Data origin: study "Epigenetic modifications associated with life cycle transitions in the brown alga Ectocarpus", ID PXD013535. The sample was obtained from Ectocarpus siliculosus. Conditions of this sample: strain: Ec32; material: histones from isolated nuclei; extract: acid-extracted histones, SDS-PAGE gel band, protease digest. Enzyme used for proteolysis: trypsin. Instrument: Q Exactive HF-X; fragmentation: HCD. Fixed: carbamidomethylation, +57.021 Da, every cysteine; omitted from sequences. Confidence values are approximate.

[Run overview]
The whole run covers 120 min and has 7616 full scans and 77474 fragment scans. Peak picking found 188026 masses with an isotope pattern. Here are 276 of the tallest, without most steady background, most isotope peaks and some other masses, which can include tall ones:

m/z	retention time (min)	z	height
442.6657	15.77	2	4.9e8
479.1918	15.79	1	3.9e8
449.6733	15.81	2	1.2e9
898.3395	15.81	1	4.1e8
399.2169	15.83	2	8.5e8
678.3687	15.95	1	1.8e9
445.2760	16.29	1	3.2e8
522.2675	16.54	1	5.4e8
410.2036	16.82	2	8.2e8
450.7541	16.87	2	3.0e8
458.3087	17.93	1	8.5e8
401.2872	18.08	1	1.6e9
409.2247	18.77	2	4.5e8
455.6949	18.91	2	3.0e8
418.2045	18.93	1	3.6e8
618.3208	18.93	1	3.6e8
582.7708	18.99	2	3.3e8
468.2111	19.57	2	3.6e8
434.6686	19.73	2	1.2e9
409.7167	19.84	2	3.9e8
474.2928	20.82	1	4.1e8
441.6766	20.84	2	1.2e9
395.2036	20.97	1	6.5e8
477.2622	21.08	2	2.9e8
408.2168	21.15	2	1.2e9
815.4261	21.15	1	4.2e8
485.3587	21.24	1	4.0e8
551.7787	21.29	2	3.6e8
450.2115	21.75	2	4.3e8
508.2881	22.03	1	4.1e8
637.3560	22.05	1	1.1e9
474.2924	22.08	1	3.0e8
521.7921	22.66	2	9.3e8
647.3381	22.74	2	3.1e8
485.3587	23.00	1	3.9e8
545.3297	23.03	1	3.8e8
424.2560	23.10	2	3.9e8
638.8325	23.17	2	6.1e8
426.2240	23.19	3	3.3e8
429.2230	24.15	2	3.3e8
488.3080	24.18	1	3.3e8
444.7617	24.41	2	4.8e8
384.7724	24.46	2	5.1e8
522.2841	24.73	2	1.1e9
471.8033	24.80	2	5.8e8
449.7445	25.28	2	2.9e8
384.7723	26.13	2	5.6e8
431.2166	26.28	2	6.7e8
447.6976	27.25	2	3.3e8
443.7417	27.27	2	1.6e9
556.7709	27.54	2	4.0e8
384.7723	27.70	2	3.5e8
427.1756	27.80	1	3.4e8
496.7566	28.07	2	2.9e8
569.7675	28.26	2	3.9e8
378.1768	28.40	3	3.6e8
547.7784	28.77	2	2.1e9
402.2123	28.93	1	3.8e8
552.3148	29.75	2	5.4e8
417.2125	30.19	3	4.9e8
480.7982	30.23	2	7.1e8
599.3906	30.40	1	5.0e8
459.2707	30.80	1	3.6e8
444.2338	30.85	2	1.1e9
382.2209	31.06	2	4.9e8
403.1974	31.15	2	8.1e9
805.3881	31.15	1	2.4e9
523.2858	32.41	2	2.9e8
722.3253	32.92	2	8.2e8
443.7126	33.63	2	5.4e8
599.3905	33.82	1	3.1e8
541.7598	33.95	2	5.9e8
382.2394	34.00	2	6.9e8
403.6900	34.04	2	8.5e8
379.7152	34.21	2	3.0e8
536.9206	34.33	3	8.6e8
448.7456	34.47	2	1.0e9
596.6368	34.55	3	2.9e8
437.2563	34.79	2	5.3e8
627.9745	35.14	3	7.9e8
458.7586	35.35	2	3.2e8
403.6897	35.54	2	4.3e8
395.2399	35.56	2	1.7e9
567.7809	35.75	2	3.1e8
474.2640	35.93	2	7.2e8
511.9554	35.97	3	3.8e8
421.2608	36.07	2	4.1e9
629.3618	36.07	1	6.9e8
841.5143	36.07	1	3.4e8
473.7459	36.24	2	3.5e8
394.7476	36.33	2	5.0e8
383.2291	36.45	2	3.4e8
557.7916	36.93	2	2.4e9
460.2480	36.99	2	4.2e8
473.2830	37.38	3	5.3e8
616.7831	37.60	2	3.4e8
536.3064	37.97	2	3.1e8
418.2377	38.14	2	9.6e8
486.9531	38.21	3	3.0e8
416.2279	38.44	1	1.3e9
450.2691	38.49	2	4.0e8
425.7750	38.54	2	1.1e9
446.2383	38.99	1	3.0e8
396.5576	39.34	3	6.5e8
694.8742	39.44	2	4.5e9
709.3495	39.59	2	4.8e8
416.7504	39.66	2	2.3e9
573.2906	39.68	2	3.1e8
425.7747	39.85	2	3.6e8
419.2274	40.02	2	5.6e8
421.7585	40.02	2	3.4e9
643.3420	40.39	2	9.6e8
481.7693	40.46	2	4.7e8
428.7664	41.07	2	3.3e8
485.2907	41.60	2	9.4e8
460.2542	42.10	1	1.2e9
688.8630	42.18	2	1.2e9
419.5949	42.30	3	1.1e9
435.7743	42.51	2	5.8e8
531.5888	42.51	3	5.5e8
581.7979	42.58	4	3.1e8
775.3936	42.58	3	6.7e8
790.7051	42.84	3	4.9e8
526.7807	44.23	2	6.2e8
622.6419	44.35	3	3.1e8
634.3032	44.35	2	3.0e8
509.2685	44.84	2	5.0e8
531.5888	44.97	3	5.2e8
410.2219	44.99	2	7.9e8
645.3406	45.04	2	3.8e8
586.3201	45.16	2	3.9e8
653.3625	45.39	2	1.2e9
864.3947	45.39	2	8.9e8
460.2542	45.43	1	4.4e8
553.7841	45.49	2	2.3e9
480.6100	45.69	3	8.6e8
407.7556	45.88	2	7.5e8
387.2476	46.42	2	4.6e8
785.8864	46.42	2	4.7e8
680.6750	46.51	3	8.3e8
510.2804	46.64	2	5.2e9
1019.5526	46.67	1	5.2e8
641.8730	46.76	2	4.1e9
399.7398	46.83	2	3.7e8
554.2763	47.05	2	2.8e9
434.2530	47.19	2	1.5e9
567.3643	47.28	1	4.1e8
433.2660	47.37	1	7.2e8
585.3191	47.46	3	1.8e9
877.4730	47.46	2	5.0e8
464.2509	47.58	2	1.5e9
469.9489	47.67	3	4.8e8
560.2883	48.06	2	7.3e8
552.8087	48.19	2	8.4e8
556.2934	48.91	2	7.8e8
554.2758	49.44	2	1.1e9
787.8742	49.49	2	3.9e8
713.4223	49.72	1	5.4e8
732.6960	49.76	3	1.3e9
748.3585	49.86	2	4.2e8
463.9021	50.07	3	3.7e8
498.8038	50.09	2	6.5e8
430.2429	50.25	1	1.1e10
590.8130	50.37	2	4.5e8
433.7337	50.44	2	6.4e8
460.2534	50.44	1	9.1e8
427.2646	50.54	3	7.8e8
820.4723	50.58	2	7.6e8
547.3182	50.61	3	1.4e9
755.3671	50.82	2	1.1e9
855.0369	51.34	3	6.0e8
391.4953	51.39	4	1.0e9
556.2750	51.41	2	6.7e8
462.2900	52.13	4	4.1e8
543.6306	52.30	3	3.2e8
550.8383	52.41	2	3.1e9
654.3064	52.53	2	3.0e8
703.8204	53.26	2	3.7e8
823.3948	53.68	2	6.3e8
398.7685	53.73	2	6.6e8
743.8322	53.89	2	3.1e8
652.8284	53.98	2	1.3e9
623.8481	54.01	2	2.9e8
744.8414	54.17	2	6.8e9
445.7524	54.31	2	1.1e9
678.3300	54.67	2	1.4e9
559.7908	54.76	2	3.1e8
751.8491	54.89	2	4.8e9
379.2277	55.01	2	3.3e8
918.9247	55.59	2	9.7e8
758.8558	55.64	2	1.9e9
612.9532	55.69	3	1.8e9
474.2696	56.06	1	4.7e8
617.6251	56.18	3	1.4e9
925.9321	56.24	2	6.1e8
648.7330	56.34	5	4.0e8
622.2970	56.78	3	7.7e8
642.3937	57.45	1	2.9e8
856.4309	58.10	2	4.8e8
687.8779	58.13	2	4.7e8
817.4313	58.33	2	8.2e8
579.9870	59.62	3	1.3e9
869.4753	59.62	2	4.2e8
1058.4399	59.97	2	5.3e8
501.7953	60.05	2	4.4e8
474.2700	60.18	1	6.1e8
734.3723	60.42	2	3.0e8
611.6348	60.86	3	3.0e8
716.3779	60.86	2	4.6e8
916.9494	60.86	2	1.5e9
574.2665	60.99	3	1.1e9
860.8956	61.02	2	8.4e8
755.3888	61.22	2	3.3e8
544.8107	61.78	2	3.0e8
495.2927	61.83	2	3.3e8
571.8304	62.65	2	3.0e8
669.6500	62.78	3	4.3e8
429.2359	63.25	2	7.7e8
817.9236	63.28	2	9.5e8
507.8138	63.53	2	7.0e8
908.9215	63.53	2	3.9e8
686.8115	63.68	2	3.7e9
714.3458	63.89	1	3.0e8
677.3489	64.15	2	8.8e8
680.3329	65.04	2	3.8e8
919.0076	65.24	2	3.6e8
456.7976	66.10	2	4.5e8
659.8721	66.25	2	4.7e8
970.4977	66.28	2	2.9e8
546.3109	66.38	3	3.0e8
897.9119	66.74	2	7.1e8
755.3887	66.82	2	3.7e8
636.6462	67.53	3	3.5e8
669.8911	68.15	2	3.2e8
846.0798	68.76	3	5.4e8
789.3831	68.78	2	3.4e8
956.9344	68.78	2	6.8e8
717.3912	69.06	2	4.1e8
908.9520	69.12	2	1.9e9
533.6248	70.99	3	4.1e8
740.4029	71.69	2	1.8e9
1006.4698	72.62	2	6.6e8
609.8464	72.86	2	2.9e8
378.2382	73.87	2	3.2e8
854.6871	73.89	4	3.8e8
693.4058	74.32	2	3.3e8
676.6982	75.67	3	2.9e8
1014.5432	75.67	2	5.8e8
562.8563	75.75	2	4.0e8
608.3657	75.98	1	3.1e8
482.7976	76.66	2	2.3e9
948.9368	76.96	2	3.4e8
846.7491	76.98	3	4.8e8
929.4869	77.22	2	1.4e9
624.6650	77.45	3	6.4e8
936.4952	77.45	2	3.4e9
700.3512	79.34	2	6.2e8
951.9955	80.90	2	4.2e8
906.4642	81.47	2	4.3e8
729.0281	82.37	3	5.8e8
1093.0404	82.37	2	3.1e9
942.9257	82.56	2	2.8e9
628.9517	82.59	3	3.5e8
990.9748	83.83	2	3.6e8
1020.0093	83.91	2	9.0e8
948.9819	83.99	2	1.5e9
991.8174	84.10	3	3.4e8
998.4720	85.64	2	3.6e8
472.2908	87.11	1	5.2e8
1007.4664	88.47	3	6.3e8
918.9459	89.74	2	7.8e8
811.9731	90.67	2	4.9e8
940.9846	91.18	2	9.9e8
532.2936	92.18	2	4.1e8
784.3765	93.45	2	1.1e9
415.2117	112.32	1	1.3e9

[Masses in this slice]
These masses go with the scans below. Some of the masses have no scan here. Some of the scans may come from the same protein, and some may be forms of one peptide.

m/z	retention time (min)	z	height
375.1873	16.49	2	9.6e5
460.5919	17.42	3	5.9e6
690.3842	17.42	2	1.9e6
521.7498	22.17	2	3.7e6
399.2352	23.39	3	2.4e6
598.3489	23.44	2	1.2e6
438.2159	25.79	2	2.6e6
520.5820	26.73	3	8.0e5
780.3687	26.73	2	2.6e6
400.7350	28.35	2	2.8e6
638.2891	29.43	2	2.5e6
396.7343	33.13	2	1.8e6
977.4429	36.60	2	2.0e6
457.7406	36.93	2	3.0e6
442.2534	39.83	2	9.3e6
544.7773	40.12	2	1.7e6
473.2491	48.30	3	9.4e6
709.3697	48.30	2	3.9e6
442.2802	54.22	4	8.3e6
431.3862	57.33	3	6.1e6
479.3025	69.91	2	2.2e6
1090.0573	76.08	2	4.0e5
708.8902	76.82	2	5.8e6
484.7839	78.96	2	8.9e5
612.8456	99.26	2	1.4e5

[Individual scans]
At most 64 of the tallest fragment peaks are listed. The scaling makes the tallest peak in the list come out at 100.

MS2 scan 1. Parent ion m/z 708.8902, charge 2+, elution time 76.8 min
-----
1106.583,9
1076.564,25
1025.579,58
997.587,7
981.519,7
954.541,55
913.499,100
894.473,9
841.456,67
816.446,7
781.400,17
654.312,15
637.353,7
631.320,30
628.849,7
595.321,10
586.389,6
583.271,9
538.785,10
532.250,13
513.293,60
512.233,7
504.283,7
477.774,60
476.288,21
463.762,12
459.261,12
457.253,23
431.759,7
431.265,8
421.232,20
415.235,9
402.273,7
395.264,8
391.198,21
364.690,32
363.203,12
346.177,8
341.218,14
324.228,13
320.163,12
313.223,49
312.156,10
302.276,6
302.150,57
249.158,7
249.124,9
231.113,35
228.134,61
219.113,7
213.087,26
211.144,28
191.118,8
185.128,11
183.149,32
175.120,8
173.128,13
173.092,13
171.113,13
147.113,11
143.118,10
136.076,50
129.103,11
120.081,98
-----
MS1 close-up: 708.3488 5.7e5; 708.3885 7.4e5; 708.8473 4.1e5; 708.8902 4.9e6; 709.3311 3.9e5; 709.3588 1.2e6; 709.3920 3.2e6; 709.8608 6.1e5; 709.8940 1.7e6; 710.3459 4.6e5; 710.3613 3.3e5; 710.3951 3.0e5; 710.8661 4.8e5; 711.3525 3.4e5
Explained peaks:
147.113 y1
402.273 y4
586.389 y6
816.446 y8
913.499 y9
457.253 y9^2
1076.564 y10
538.785 y10^2
171.113 b2
228.134 b3
341.218 b4
504.283 b5
129.103 y1-18
313.223 y3-18
143.118 a2
476.288 a5
391.198 internal GGLY
512.233 internal PDDAL
583.271 internal PDDALA
136.076 Imm-Y
Sequences that fit:
- LGGLYPDDALAALK (confidence 0.99)
Protein: Glutathione S-transferase (GST, D7G5G0)

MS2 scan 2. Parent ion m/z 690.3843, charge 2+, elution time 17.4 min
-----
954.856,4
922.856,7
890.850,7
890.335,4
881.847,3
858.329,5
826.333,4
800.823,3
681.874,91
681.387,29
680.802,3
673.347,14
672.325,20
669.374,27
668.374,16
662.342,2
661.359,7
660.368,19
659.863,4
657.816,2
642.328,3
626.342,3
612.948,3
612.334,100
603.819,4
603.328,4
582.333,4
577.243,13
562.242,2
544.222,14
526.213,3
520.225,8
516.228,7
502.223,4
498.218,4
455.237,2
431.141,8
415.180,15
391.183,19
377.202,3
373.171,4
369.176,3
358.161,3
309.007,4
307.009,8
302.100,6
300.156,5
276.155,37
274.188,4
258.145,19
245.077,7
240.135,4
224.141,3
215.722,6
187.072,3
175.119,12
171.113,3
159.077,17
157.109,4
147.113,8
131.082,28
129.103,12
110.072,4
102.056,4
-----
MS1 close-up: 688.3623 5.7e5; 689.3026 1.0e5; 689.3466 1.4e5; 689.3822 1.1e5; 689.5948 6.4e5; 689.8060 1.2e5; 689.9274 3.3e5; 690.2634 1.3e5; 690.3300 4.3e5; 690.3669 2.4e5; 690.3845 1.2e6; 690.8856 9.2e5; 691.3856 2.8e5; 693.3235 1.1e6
Explained peaks:
175.119 y1
582.333 y6
612.334 y13^2
642.328 b7
603.328 b13^2
157.109 y1-18
603.819 y13-17^2
681.874 precursor-17^2
240.135 internal APA
Sequences that fit:
- RATAAGNRPAPAAR (confidence 0.85)
- another sequence or form (confidence 0.15)
Protein: Weakly similar Glutamic acid-rich protein (Esi_0008_0223, D7G759)

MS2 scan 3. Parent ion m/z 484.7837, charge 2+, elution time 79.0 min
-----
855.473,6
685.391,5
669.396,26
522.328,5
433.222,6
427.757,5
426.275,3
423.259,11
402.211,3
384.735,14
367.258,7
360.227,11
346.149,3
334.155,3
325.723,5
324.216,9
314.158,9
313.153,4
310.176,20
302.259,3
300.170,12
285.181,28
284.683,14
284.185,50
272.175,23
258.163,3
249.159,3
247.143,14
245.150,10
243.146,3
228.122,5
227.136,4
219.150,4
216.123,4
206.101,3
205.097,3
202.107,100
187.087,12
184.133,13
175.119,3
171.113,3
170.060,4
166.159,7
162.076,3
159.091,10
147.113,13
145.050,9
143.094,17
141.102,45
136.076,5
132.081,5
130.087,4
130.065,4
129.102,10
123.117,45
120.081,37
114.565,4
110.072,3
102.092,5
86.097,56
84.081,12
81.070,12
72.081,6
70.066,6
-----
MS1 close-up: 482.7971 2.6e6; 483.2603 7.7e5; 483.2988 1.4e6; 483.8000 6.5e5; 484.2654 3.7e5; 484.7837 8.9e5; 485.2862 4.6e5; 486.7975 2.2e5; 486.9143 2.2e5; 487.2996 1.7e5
Explained peaks:
147.113 y1
310.176 y2
423.259 y3
522.328 y4
669.396 y5
855.473 y6
300.170 b2
129.102 y1-18
130.087 y1-17
272.175 a2
360.227 internal FVL
433.222 internal WFV
72.081 Imm-V
84.081 Imm-K-17
86.097 Imm-L/I
120.081 Imm-F
136.076 Imm-Y
159.091 Imm-W
Sequences that fit:
- LWFVLYK (confidence 0.99)
Protein: Large ribosomal subunit protein uL29m (Esi_0227_0053, D7FS51)

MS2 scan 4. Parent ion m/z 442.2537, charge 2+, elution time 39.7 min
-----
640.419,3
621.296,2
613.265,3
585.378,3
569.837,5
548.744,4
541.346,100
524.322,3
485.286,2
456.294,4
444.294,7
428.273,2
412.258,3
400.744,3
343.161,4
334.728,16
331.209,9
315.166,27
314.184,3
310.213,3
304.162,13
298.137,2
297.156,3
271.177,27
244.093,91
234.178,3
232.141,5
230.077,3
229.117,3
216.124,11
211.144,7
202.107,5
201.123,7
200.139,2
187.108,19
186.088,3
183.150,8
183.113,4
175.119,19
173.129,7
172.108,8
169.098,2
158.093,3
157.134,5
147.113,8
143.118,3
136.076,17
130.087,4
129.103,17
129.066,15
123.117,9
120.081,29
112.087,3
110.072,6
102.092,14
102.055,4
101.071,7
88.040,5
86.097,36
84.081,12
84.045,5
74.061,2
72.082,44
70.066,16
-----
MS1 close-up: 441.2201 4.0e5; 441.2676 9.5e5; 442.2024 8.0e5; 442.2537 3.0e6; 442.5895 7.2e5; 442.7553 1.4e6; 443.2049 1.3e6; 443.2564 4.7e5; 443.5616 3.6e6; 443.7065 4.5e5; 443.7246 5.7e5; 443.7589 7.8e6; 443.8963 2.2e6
Explained peaks:
175.119 y1
232.141 y2
331.209 y3
444.294 y4
541.346 y5
271.177 y5^2
640.419 y6
129.066 b2
244.093 b3
343.161 b4
158.093 y1-17
314.184 y3-17
524.322 y5-17
101.071 a2
315.166 a4
183.150 internal PI-28
211.144 internal PI
310.213 internal VPI
70.066 Imm-P
72.082 Imm-V
86.097 Imm-L/I
88.040 Imm-D
112.087 Imm-R-17
Sequences that fit:
- AGDVPIVGR (confidence 0.99)
Protein: Large ribosomal subunit protein uL29m (Esi_0227_0053, D7FS51)

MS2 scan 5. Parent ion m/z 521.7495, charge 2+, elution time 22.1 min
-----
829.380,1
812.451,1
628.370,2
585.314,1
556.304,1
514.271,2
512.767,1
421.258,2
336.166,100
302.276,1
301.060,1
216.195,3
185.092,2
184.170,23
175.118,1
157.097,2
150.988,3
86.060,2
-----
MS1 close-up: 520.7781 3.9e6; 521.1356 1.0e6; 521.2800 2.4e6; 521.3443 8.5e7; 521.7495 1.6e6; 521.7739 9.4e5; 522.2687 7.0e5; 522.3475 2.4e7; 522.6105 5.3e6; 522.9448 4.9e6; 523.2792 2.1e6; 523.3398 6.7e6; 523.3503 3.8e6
Explained peaks:
175.118 y1
514.271 y5
585.314 y6
829.380 y8
Sequences that fit:
- GGVDEAGPANR (confidence 0.90)
Protein: Weakly similar Glutamic acid-rich protein (Esi_0008_0223, D7G759)

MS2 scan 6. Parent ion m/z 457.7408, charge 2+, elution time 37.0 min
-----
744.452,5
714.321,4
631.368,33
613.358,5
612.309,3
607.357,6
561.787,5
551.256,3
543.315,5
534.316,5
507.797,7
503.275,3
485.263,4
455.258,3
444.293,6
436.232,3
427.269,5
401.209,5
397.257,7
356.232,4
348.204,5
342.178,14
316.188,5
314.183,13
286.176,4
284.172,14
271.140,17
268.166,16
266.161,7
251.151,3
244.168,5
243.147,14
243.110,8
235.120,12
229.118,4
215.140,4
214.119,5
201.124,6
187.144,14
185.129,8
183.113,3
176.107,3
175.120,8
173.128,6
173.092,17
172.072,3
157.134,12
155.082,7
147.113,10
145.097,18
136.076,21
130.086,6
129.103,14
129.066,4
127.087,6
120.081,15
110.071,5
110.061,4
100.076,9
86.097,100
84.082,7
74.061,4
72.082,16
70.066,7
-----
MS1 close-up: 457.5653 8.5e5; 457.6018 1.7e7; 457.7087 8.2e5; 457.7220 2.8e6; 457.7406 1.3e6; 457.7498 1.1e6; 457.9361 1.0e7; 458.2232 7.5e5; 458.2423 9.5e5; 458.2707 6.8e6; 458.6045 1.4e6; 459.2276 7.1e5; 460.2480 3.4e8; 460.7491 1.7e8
Explained peaks:
175.120 y1
444.293 y4
607.357 y5
356.232 y3-17
427.269 y4-17
72.082 Imm-V
136.076 Imm-Y
Sequences that fit:
- GSYYAVVR (confidence 0.65)
- another sequence or form (confidence 0.35)
Protein: 20 kDa chaperonin, chloroplastic (CPN, D7G6K9), if the peptide is right

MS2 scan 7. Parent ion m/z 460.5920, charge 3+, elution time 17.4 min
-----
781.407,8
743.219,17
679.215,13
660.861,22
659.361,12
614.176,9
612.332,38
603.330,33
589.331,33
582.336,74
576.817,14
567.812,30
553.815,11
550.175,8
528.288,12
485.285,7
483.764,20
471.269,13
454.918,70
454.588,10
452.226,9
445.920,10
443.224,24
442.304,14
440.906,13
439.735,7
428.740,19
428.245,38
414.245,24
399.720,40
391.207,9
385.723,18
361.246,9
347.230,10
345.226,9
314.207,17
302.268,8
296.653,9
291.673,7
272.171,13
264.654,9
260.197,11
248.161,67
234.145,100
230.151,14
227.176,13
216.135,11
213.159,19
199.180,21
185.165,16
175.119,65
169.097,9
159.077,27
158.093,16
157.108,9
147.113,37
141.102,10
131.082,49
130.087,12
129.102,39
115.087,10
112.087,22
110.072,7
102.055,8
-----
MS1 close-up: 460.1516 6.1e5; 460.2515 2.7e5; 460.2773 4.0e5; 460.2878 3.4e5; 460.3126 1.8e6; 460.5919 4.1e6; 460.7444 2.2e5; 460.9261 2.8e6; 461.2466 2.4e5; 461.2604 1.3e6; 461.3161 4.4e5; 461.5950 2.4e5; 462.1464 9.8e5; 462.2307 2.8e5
Same neutral mass as scan 2, in a different charge state and at about the same time. The peaks in common include scan 2's b13^2, y1, y6 and y13^2.
Explained peaks:
175.119 y1
414.245 y4
485.285 y5
582.336 y6
291.673 y6^2
576.817 y12^2
612.332 y13^2
471.269 b5
528.288 b6
399.720 b8^2
483.764 b10^2
567.812 b12^2
603.330 b13^2
157.108 y1-18
158.093 y1-17
781.407 b8-17
391.207 b8-17^2
439.735 b9-17^2
454.588 precursor-18^3
454.918 precursor-17^3
112.087 Imm-R-17
Sequences that fit:
- RATAAGNRPAPAAR (confidence 0.99)
Protein: Weakly similar Glutamic acid-rich protein (Esi_0008_0223, D7G759)

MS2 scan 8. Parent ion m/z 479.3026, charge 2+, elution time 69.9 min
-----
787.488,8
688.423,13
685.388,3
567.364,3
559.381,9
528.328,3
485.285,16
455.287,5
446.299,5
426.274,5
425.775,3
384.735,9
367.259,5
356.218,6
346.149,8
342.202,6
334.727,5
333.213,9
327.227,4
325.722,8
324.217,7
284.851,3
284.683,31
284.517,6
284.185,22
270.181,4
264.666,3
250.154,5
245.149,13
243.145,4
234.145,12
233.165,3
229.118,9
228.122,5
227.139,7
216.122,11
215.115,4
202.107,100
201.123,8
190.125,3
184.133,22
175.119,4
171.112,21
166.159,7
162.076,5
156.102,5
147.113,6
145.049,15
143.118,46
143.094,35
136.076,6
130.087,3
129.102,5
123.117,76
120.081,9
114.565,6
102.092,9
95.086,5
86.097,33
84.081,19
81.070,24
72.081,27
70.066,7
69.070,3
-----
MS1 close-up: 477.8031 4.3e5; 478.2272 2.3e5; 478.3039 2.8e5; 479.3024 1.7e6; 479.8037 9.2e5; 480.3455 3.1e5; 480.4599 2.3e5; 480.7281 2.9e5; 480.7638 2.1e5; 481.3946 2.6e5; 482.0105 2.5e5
Explained peaks:
147.113 y1
234.145 y2
333.213 y3
446.299 y4
559.381 y5
688.423 y6
787.488 y7
171.112 b2
270.181 b3
129.102 y1-18
130.087 y1-17
143.118 a2
342.202 internal LVE
356.218 internal ELL
455.287 internal LVEL
72.081 Imm-V
84.081 Imm-K-17
86.097 Imm-L/I
Sequences that fit:
- GLVELLVSK (confidence 0.99)
Protein: Glutathione S-transferase (GST, D7G5G0)

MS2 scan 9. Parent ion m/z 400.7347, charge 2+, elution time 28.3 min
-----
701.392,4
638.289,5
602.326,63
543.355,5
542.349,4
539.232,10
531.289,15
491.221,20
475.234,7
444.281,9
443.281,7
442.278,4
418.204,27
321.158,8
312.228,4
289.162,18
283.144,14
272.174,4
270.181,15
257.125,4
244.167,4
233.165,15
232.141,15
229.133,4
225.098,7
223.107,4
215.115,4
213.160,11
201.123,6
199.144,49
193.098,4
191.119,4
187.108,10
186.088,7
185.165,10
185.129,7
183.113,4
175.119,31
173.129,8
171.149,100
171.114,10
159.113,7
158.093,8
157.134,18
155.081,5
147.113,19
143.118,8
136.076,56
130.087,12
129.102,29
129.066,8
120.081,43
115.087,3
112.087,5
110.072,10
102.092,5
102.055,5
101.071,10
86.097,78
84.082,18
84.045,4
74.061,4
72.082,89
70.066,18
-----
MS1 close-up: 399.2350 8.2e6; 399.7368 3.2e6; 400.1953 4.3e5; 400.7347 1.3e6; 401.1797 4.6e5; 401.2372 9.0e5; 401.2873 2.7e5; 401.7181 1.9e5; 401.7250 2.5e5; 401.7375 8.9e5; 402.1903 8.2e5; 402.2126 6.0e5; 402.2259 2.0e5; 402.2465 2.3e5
Explained peaks:
175.119 y1
232.141 y2
418.204 y4
531.289 y5
602.326 y6
701.392 y7
199.144 b2
270.181 b3
158.093 y1-17
215.115 y2-17
171.149 a2
143.118 internal VA-28
157.134 internal AI-28
171.114 internal VA
185.129 internal AI
72.082 Imm-V
84.045 Imm-E-18
86.097 Imm-L/I
102.055 Imm-E
112.087 Imm-R-17
Sequences that fit:
- VVAIGEGR (confidence 0.99)
Protein: 20 kDa chaperonin, chloroplastic (CPN, D7G6K9)

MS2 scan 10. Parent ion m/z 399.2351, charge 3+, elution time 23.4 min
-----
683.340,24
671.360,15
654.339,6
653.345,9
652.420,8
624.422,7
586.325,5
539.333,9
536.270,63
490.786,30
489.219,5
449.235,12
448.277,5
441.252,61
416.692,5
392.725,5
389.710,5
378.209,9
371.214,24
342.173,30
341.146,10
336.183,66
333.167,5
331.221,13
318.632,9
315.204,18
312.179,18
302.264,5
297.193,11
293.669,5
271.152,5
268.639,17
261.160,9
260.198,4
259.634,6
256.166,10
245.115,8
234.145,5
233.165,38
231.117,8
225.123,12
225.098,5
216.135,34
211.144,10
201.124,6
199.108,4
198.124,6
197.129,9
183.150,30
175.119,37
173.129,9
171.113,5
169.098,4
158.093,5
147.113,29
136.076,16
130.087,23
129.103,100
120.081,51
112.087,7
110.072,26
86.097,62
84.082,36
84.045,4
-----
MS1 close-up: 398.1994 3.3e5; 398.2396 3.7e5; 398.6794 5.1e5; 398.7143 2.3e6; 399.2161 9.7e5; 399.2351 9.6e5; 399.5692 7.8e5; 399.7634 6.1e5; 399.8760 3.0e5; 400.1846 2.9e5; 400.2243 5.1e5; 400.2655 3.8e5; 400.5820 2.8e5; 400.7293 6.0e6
Explained peaks:
175.119 y1
331.221 y2
671.360 y6
336.183 y6^2
392.725 y7^2
441.252 y8^2
490.786 y9^2
216.135 b2
315.204 b3
158.093 y1-17
653.345 y6-18
654.339 y6-17
198.124 b2-18
199.108 b2-17
297.193 b3-18
341.146 internal PAGD
84.082 Imm-K-17
86.097 Imm-L/I
112.087 Imm-R-17
Sequences that fit:
- SKVPIPAGDRR (confidence 0.99)
Protein: Large ribosomal subunit protein uL29m (Esi_0227_0053, D7FS51)

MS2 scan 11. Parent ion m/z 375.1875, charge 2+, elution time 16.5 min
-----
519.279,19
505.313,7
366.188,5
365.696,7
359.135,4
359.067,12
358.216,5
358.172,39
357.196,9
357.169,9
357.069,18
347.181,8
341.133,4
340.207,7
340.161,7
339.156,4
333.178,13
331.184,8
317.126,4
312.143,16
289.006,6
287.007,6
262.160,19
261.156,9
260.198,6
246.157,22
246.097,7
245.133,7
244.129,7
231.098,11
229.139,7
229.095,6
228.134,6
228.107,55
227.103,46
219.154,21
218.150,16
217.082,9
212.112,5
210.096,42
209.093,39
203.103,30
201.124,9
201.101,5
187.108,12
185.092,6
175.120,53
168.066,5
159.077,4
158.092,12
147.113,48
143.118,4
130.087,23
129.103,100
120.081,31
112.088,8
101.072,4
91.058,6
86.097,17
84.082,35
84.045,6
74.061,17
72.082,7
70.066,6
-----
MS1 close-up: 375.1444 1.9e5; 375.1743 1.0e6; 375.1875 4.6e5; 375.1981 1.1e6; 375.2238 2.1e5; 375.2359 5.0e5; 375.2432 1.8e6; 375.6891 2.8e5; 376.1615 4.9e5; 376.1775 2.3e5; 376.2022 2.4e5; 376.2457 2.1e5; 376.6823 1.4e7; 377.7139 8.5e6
Explained peaks:
147.113 y1
333.178 y3
519.279 y5
231.098 b2
129.103 y1-18
130.087 y1-17
74.061 a1
203.103 a2
366.188 precursor-18^2
72.082 Imm-V
84.045 Imm-E-18
84.082 Imm-K-17
Sequences that fit:
- TESVGEK (confidence 0.80)
- another sequence or form (confidence 0.20)
Protein: Weakly similar Glutamic acid-rich protein (Esi_0008_0223, D7G759), if the peptide is right

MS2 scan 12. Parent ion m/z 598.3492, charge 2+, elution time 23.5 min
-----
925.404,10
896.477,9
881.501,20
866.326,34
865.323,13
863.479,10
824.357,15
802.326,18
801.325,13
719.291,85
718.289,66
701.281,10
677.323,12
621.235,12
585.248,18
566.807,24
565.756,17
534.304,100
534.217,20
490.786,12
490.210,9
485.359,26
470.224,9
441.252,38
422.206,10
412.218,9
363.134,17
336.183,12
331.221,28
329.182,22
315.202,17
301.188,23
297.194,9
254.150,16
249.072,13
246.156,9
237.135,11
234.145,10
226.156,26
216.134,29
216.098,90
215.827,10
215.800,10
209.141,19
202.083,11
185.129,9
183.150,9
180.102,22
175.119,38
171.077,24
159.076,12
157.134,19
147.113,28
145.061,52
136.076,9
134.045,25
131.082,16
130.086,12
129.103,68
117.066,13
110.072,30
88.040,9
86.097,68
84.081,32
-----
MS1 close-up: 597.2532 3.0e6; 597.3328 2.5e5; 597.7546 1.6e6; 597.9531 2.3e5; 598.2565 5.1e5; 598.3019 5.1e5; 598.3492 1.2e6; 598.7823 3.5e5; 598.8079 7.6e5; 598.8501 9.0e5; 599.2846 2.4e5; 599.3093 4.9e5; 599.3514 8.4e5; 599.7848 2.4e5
The same neutral mass as scan 10, at another charge and at about the same time. The peaks in common include that scan's b2, b3, y1, y2, y6^2, y8^2 and y9^2.
Explained peaks:
175.119 y1
331.221 y2
336.183 y6^2
881.501 y8
441.252 y8^2
490.786 y9^2
216.134 b2
315.202 b3
863.479 y8-18
297.194 b3-18
84.081 Imm-K-17
86.097 Imm-L/I
88.040 Imm-D
Sequences that fit:
- SKVPIPAGDRR (confidence 0.95)
Protein: Large ribosomal subunit protein uL29m (Esi_0227_0053, D7FS51)

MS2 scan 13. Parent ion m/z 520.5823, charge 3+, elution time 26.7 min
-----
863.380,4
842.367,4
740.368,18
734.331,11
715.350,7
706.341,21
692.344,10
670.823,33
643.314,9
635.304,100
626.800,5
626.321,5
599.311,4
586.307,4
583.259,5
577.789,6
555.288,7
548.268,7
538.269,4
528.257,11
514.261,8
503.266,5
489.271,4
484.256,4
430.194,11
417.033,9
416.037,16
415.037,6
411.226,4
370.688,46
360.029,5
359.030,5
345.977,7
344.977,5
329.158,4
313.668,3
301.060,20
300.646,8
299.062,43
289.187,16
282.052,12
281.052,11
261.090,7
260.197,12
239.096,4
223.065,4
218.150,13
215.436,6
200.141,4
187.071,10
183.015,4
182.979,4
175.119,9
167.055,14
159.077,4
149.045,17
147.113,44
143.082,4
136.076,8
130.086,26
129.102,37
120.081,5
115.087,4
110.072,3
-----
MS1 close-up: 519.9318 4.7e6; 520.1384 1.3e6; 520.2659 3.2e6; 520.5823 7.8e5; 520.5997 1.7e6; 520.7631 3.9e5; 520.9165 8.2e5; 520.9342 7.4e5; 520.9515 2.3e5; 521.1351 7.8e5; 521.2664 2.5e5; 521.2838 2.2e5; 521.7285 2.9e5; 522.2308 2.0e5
Explained peaks:
147.113 y1
548.268 y6
734.331 y8
863.380 y9
484.256 b6
555.288 b7
626.321 b8
129.102 y1-18
130.086 y1-17
Sequences that fit:
- QAAAAAAAAEGEGGASEK (confidence 0.90)
Protein: Large ribosomal subunit protein uL29m (Esi_0227_0053, D7FS51)

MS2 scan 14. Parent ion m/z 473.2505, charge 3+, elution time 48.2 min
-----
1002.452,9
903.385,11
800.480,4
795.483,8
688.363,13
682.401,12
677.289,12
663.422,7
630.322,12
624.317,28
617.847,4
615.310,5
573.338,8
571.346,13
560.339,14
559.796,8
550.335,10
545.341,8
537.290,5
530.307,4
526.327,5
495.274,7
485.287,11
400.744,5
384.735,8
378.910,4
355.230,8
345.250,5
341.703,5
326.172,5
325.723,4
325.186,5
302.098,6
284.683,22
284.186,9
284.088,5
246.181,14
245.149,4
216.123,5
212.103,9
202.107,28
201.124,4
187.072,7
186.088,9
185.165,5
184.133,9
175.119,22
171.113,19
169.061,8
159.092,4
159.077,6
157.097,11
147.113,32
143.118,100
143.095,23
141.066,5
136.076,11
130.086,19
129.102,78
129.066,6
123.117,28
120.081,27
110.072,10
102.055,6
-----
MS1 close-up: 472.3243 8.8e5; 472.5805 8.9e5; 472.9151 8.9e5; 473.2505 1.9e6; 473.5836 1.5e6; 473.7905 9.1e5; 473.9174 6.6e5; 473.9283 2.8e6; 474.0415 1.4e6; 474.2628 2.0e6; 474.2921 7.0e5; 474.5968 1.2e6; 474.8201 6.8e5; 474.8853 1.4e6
Explained peaks:
147.113 y1
246.181 y2
345.250 y3
571.346 y5
495.274 y8^2
559.796 y9^2
624.317 y10^2
171.113 b2
129.102 y1-18
130.086 y1-17
615.310 y10-18^2
143.118 a2
326.172 internal PEV
102.055 Imm-E
120.081 Imm-F
Sequences that fit:
- GLEEFRDPEVVK (confidence 0.99)
Protein: Large ribosomal subunit protein uL29m (Esi_0227_0053, D7FS51)

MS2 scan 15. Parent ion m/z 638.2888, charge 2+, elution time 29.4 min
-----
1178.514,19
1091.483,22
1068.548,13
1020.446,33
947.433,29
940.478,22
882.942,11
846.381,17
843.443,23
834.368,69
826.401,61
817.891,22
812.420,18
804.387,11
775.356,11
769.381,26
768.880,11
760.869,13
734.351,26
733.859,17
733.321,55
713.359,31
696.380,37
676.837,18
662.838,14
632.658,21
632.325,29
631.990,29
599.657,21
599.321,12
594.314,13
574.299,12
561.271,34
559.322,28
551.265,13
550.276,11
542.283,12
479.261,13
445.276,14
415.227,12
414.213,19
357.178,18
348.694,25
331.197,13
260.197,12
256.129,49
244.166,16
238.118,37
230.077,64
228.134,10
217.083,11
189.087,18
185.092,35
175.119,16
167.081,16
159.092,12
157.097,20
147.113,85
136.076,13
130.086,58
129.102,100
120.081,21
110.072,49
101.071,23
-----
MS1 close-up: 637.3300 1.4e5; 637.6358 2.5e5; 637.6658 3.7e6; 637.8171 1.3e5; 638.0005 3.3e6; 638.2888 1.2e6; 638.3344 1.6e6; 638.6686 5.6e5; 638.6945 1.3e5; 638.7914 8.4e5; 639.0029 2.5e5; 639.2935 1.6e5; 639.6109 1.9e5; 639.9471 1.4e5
Explained peaks:
175.119 y1
561.271 y7
733.321 y9
834.368 y10
1020.446 y11
1091.483 y12
1178.514 y13
185.092 b2
256.129 b3
167.081 b2-18
238.118 b3-18
157.097 a2
228.134 a3
230.077 internal GDG
159.092 Imm-W
Sequences that fit:
- PSAWTGDGAGGSGR (confidence 0.99)
Protein: Weakly similar Glutamic acid-rich protein (Esi_0008_0223, D7G759)

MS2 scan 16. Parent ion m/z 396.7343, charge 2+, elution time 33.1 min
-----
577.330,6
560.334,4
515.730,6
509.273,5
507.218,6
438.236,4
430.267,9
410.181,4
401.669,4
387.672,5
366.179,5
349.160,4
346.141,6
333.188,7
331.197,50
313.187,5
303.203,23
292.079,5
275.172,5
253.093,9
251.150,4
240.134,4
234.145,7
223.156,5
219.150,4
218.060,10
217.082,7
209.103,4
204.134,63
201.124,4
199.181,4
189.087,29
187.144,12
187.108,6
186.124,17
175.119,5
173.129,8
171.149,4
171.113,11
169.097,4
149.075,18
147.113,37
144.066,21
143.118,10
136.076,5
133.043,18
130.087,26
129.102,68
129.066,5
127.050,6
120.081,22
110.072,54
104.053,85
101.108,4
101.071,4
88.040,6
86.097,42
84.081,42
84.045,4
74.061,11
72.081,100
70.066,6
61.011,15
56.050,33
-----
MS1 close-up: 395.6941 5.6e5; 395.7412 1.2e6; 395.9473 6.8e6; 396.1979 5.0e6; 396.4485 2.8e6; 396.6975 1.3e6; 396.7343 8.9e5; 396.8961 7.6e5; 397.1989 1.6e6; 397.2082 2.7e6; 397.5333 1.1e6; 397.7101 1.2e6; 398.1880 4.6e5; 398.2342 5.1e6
Explained peaks:
147.113 y1
204.134 y2
275.172 y3
438.236 y4
509.273 y5
171.113 b2
129.102 y1-18
130.087 y1-17
186.124 y2-18
187.108 y2-17
143.118 a2
72.081 Imm-V
84.081 Imm-K-17
86.097 Imm-L/I
101.108 Imm-K
136.076 Imm-Y
Sequences that fit:
- VALAYAGK (confidence 0.99)
Protein: Glutathione S-transferase (GST, D7G5G0)

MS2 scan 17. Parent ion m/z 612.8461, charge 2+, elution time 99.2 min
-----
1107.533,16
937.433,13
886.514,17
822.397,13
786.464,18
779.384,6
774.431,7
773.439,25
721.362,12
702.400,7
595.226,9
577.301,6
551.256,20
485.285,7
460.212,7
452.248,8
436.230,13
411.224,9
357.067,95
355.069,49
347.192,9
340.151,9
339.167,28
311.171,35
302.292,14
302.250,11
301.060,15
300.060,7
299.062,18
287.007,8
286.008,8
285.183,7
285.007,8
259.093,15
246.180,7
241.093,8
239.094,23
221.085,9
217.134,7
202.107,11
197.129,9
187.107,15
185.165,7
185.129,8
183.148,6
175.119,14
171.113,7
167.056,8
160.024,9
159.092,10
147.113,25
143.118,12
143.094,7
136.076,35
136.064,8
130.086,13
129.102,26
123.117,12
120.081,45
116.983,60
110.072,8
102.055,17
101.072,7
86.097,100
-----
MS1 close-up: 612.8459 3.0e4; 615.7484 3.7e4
Explained peaks: none made
Sequences that fit: unknown

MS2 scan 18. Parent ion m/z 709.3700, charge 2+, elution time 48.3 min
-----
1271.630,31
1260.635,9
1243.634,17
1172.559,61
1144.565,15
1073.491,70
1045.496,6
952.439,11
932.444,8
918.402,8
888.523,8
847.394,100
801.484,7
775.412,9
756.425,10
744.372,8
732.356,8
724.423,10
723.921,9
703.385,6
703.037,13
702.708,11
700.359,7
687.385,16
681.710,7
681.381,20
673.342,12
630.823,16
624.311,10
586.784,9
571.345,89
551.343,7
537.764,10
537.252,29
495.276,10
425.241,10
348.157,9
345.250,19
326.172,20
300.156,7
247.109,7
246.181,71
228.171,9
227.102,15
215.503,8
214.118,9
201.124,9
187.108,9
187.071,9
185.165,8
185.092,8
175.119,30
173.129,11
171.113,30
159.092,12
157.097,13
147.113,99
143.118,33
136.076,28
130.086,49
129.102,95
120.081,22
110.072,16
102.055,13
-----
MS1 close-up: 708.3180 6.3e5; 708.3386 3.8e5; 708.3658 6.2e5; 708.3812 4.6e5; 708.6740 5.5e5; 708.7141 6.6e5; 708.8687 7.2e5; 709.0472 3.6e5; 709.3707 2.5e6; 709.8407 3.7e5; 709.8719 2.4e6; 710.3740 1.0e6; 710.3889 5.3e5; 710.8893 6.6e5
Same neutral mass as scan 14, in a different charge state and at about the same time. The peaks in common include that scan's b2, y1, y2, y3, y5, y8^2 and y10^2.
Explained peaks:
147.113 y1
246.181 y2
345.250 y3
571.345 y5
495.276 y8^2
624.311 y10^2
171.113 b2
300.156 b3
847.394 b7
1073.491 b9
537.252 b9^2
1172.559 b10
586.784 b10^2
1271.630 b11
129.102 y1-18
130.086 y1-17
228.171 y2-18
143.118 a2
1045.496 a9
1144.565 a10
1243.634 a11
700.359 precursor-18^2
227.102 internal PE
326.172 internal PEV
425.241 internal PEVV
102.055 Imm-E
120.081 Imm-F
Sequences that fit:
- GLEEFRDPEVVK (confidence 0.98)
Protein: Large ribosomal subunit protein uL29m (Esi_0227_0053, D7FS51)

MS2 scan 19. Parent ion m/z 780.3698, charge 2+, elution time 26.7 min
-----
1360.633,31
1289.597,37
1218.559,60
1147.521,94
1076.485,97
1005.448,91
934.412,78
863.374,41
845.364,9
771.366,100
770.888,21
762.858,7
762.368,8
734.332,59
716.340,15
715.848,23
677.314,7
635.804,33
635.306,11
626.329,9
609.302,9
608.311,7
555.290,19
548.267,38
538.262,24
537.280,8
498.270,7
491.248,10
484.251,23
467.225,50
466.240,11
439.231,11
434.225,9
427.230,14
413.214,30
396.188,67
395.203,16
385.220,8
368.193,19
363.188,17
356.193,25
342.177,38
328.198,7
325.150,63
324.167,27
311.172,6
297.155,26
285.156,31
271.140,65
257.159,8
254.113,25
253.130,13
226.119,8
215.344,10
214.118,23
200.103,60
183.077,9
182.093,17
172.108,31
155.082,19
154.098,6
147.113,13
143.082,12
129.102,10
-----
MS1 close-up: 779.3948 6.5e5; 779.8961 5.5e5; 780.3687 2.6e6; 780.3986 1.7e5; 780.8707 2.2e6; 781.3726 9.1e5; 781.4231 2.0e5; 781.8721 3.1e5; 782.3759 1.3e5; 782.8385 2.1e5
Same neutral mass as scan 13, in a different charge state and at about the same time. Shared peaks include that scan's b6, b7, b8, y1, y6, y8 and y9.
Explained peaks:
147.113 y1
363.188 y3
434.225 y4
491.248 y5
548.267 y6
677.314 y7
734.332 y8
863.374 y9
934.412 y10
1005.448 y11
1076.485 y12
1147.521 y13
1218.559 y14
1289.597 y15
1360.633 y16
716.340 y17^2
200.103 b2
271.140 b3
342.177 b4
413.214 b5
484.251 b6
555.290 b7
626.329 b8
129.102 y1-18
845.364 y9-18
182.093 b2-18
183.077 b2-17
253.130 b3-18
254.113 b3-17
324.167 b4-18
325.150 b4-17
395.203 b5-18
396.188 b5-17
466.240 b6-18
467.225 b6-17
537.280 b7-18
538.262 b7-17
608.311 b8-18
609.302 b8-17
172.108 a2
385.220 a5
771.366 precursor-18^2
143.082 internal AA
214.118 internal AAA
285.156 internal AAAA
Sequences that fit:
- QAAAAAAAAEGEGGASEK (confidence 0.99)
Protein: Large ribosomal subunit protein uL29m (Esi_0227_0053, D7FS51)

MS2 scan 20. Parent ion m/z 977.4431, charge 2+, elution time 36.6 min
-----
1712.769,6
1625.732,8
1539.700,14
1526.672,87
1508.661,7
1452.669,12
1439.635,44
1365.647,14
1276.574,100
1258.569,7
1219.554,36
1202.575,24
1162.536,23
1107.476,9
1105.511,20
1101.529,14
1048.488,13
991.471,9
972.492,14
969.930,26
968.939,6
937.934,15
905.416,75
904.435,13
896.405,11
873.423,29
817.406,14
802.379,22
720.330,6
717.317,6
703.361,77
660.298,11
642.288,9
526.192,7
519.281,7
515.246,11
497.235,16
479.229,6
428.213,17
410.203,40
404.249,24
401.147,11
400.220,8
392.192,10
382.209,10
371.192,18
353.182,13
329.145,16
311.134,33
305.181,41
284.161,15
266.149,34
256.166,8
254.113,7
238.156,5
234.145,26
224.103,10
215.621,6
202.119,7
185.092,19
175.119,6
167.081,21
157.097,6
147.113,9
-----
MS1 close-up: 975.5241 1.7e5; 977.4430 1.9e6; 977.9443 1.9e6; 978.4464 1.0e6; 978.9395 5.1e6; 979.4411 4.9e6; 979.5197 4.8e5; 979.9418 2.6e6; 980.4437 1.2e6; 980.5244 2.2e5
Explained peaks:
147.113 y1
234.145 y2
305.181 y3
404.249 y4
519.281 y5
703.361 y7
817.406 y8
904.435 y9
991.471 y10
1048.488 y11
1105.511 y12
1162.536 y13
1219.554 y14
1276.574 y15
1439.635 y16
1526.672 y17
1625.732 y18
1712.769 y19
905.416 y20^2
329.145 b4
428.213 b5
515.246 b6
1258.569 y15-18
1508.661 y17-18
896.405 y20-18^2
224.103 b3-18
311.134 b4-18
410.203 b5-18
497.235 b6-18
660.298 b7-18
717.317 b8-18
400.220 a5
157.097 internal SP-28
167.081 internal SP-18
185.092 internal SP
266.149 internal PSV-18
284.161 internal PSV
371.192 internal SPSV
Sequences that fit:
- GSPSVSYGGGGGSSNPSDVASK (confidence 0.99)
Protein: Weakly similar Glutamic acid-rich protein (Esi_0008_0223, D7G759)

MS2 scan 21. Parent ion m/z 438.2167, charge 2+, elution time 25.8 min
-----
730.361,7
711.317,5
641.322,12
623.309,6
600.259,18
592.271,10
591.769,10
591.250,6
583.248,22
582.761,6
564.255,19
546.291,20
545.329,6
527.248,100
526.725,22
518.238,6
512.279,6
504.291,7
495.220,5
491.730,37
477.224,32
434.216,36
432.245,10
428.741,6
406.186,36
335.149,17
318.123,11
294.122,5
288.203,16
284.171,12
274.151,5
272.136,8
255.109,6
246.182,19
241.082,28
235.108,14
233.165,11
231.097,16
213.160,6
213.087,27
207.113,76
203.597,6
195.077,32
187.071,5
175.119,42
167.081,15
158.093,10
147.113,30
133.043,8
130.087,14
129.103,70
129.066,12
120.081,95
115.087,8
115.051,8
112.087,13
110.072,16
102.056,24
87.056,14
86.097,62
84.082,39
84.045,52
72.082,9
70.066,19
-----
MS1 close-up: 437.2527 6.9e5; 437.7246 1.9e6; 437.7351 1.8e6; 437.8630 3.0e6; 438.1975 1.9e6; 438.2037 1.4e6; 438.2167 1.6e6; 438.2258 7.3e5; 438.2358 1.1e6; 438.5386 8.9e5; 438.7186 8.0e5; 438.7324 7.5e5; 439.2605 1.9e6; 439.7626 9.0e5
Explained peaks:
147.113 y1
284.171 y2
512.279 y4
641.322 y5
235.108 b2
592.271 b5
129.103 y1-18
130.087 y1-17
623.309 y5-18
711.317 b6-18
207.113 a2
495.220 internal EDLH
84.045 Imm-E-18
84.082 Imm-K-17
86.097 Imm-L/I
102.056 Imm-E
110.072 Imm-H
120.081 Imm-F
Sequences that fit:
- SFEDLHK (confidence 0.90)
Protein: Large ribosomal subunit protein uL29m (Esi_0227_0053, D7FS51)

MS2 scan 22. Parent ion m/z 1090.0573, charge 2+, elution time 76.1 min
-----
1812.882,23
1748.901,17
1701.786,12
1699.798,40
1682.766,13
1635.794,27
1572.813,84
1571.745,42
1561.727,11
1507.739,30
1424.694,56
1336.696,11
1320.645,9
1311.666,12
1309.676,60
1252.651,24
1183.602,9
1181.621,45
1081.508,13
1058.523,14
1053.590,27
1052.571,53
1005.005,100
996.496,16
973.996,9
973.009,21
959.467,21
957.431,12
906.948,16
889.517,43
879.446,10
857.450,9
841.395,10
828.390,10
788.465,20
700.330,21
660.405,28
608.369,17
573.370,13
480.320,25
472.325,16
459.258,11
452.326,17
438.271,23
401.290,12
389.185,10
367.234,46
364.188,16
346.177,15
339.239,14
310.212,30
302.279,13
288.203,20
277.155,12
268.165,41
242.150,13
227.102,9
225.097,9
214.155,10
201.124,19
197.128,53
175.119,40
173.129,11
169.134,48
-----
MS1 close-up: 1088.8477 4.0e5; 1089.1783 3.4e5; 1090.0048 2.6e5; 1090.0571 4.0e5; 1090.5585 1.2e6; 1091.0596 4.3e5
Explained peaks:
175.119 y1
288.203 y2
401.290 y3
472.325 y4
573.370 y5
660.405 y6
788.465 y7
889.517 y8
1052.571 y9
1181.621 y10
1252.651 y11
1309.676 y12
1424.694 y13
1571.745 y14
1699.798 y15
1812.882 y16
906.948 y16^2
1005.005 y18^2
268.165 b3
367.234 b4
480.320 b5
608.369 b6
1507.739 y14-64
1635.794 y15-64
1682.766 y15-17
841.395 y15-18^2
973.009 y18-64^2
996.496 y18-17^2
339.239 a4
452.326 a5
169.134 internal PV-28
197.128 internal PV
214.155 internal LQ-28
242.150 internal LQ
310.212 internal LPV
389.185 internal LQM[Oxidation]
438.271 internal PVLQ
700.330 internal PVLQM[Oxidation]D
Sequences that fit:
- GLPVLQM[Oxidation]DGAEYTQSTALLR (confidence 0.99)
Protein: Glutathione S-transferase (GST, D7G5G0)

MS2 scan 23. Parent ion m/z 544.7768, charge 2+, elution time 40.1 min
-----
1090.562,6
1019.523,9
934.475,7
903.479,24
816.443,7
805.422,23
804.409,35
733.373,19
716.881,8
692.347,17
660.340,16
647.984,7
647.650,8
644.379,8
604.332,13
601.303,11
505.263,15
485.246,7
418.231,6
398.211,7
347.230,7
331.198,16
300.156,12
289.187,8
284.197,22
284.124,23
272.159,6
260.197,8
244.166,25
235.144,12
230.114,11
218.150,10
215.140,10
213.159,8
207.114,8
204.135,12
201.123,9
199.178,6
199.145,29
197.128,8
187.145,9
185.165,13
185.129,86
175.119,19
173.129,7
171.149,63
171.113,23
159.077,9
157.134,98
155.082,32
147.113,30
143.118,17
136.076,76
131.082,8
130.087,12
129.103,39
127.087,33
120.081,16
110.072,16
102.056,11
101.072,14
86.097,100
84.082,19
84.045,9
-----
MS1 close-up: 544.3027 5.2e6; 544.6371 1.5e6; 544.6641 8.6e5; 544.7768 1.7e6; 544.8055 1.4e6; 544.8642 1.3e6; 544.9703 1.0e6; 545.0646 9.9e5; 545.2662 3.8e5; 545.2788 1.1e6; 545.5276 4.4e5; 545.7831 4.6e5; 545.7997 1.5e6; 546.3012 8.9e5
Explained peaks:
147.113 y1
260.197 y2
347.230 y3
692.347 y6
934.475 y8
155.082 b2
284.124 b3
129.103 y1-18
130.087 y1-17
127.087 a2
84.045 Imm-E-18
84.082 Imm-K-17
86.097 Imm-L/I
102.056 Imm-E
Sequences that fit:
- GPELTEDSLK (confidence 0.99)
Protein: 20 kDa chaperonin, chloroplastic (CPN, D7G6K9)
Apparently also in the isolation window: AIVAEVSEAAK, 2+, precursor 544.30. Ions: b2 185.129, y2 218.150, b3 284.197, y3 289.187, y4 418.231, y5 505.263, y6 604.332, y7 733.373, y8 804.409, y9 903.479

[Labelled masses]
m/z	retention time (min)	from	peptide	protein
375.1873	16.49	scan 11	TESVGEK (uncertain)	Weakly similar Glutamic acid-rich protein (D7G759), if the peptide is right
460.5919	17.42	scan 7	RATAAGNRPAPAAR	Weakly similar Glutamic acid-rich protein (D7G759)
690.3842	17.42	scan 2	RATAAGNRPAPAAR	Weakly similar Glutamic acid-rich protein (D7G759)
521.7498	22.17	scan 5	GGVDEAGPANR	Weakly similar Glutamic acid-rich protein (D7G759)
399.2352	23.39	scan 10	SKVPIPAGDRR	Large ribosomal subunit protein uL29m (D7FS51)
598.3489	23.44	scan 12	SKVPIPAGDRR	Large ribosomal subunit protein uL29m (D7FS51)
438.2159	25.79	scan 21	SFEDLHK	Large ribosomal subunit protein uL29m (D7FS51)
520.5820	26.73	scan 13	QAAAAAAAAEGEGGASEK	Large ribosomal subunit protein uL29m (D7FS51)
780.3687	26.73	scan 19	QAAAAAAAAEGEGGASEK	Large ribosomal subunit protein uL29m (D7FS51)
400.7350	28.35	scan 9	VVAIGEGR	CPN
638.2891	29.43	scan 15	PSAWTGDGAGGSGR	Weakly similar Glutamic acid-rich protein (D7G759)
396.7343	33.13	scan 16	VALAYAGK	GST
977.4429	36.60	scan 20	GSPSVSYGGGGGSSNPSDVASK	Weakly similar Glutamic acid-rich protein (D7G759)
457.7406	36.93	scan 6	GSYYAVVR (uncertain)	CPN, if the peptide is right
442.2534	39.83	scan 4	AGDVPIVGR	Large ribosomal subunit protein uL29m (D7FS51)
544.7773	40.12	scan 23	GPELTEDSLK	CPN
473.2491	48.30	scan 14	GLEEFRDPEVVK	Large ribosomal subunit protein uL29m (D7FS51)
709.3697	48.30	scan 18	GLEEFRDPEVVK	Large ribosomal subunit protein uL29m (D7FS51)
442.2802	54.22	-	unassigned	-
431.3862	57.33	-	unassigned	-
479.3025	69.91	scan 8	GLVELLVSK	GST
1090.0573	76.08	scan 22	GLPVLQM[Oxidation]DGAEYTQSTALLR	GST
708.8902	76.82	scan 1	LGGLYPDDALAALK	GST
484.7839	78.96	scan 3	LWFVLYK	Large ribosomal subunit protein uL29m (D7FS51)
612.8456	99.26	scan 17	unassigned	-

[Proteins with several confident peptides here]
- Scans 1, 8, 16 and 22: 4 peptides of Glutathione S-transferase (GST, D7G5G0). These scans cover residues 21-28, 49-68, 73-86 and 123-131 of its 173 residues.
- Scans 2, 5, 7, 15 and 20: 4 peptides of Weakly similar Glutamic acid-rich protein (Esi_0008_0223, D7G759). These scans cover residues 39-52, 171-184, 625-646 and 687-697 of its 773 residues. Scan 11 may belong here too.
- Scans 3, 4, 10, 12, 13, 14, 18, 19 and 21: 6 peptides of Large ribosomal subunit protein uL29m (Esi_0227_0053, D7FS51). These scans cover residues 88-108, 119-132, 147-157 and 195-212 of its 220 residues.
- Scans 9 and 23: 2 peptides of 20 kDa chaperonin, chloroplastic (CPN, D7G6K9). These scans cover residues 171-180 and 218-225 of its 277 residues. Scan 6 may belong here too.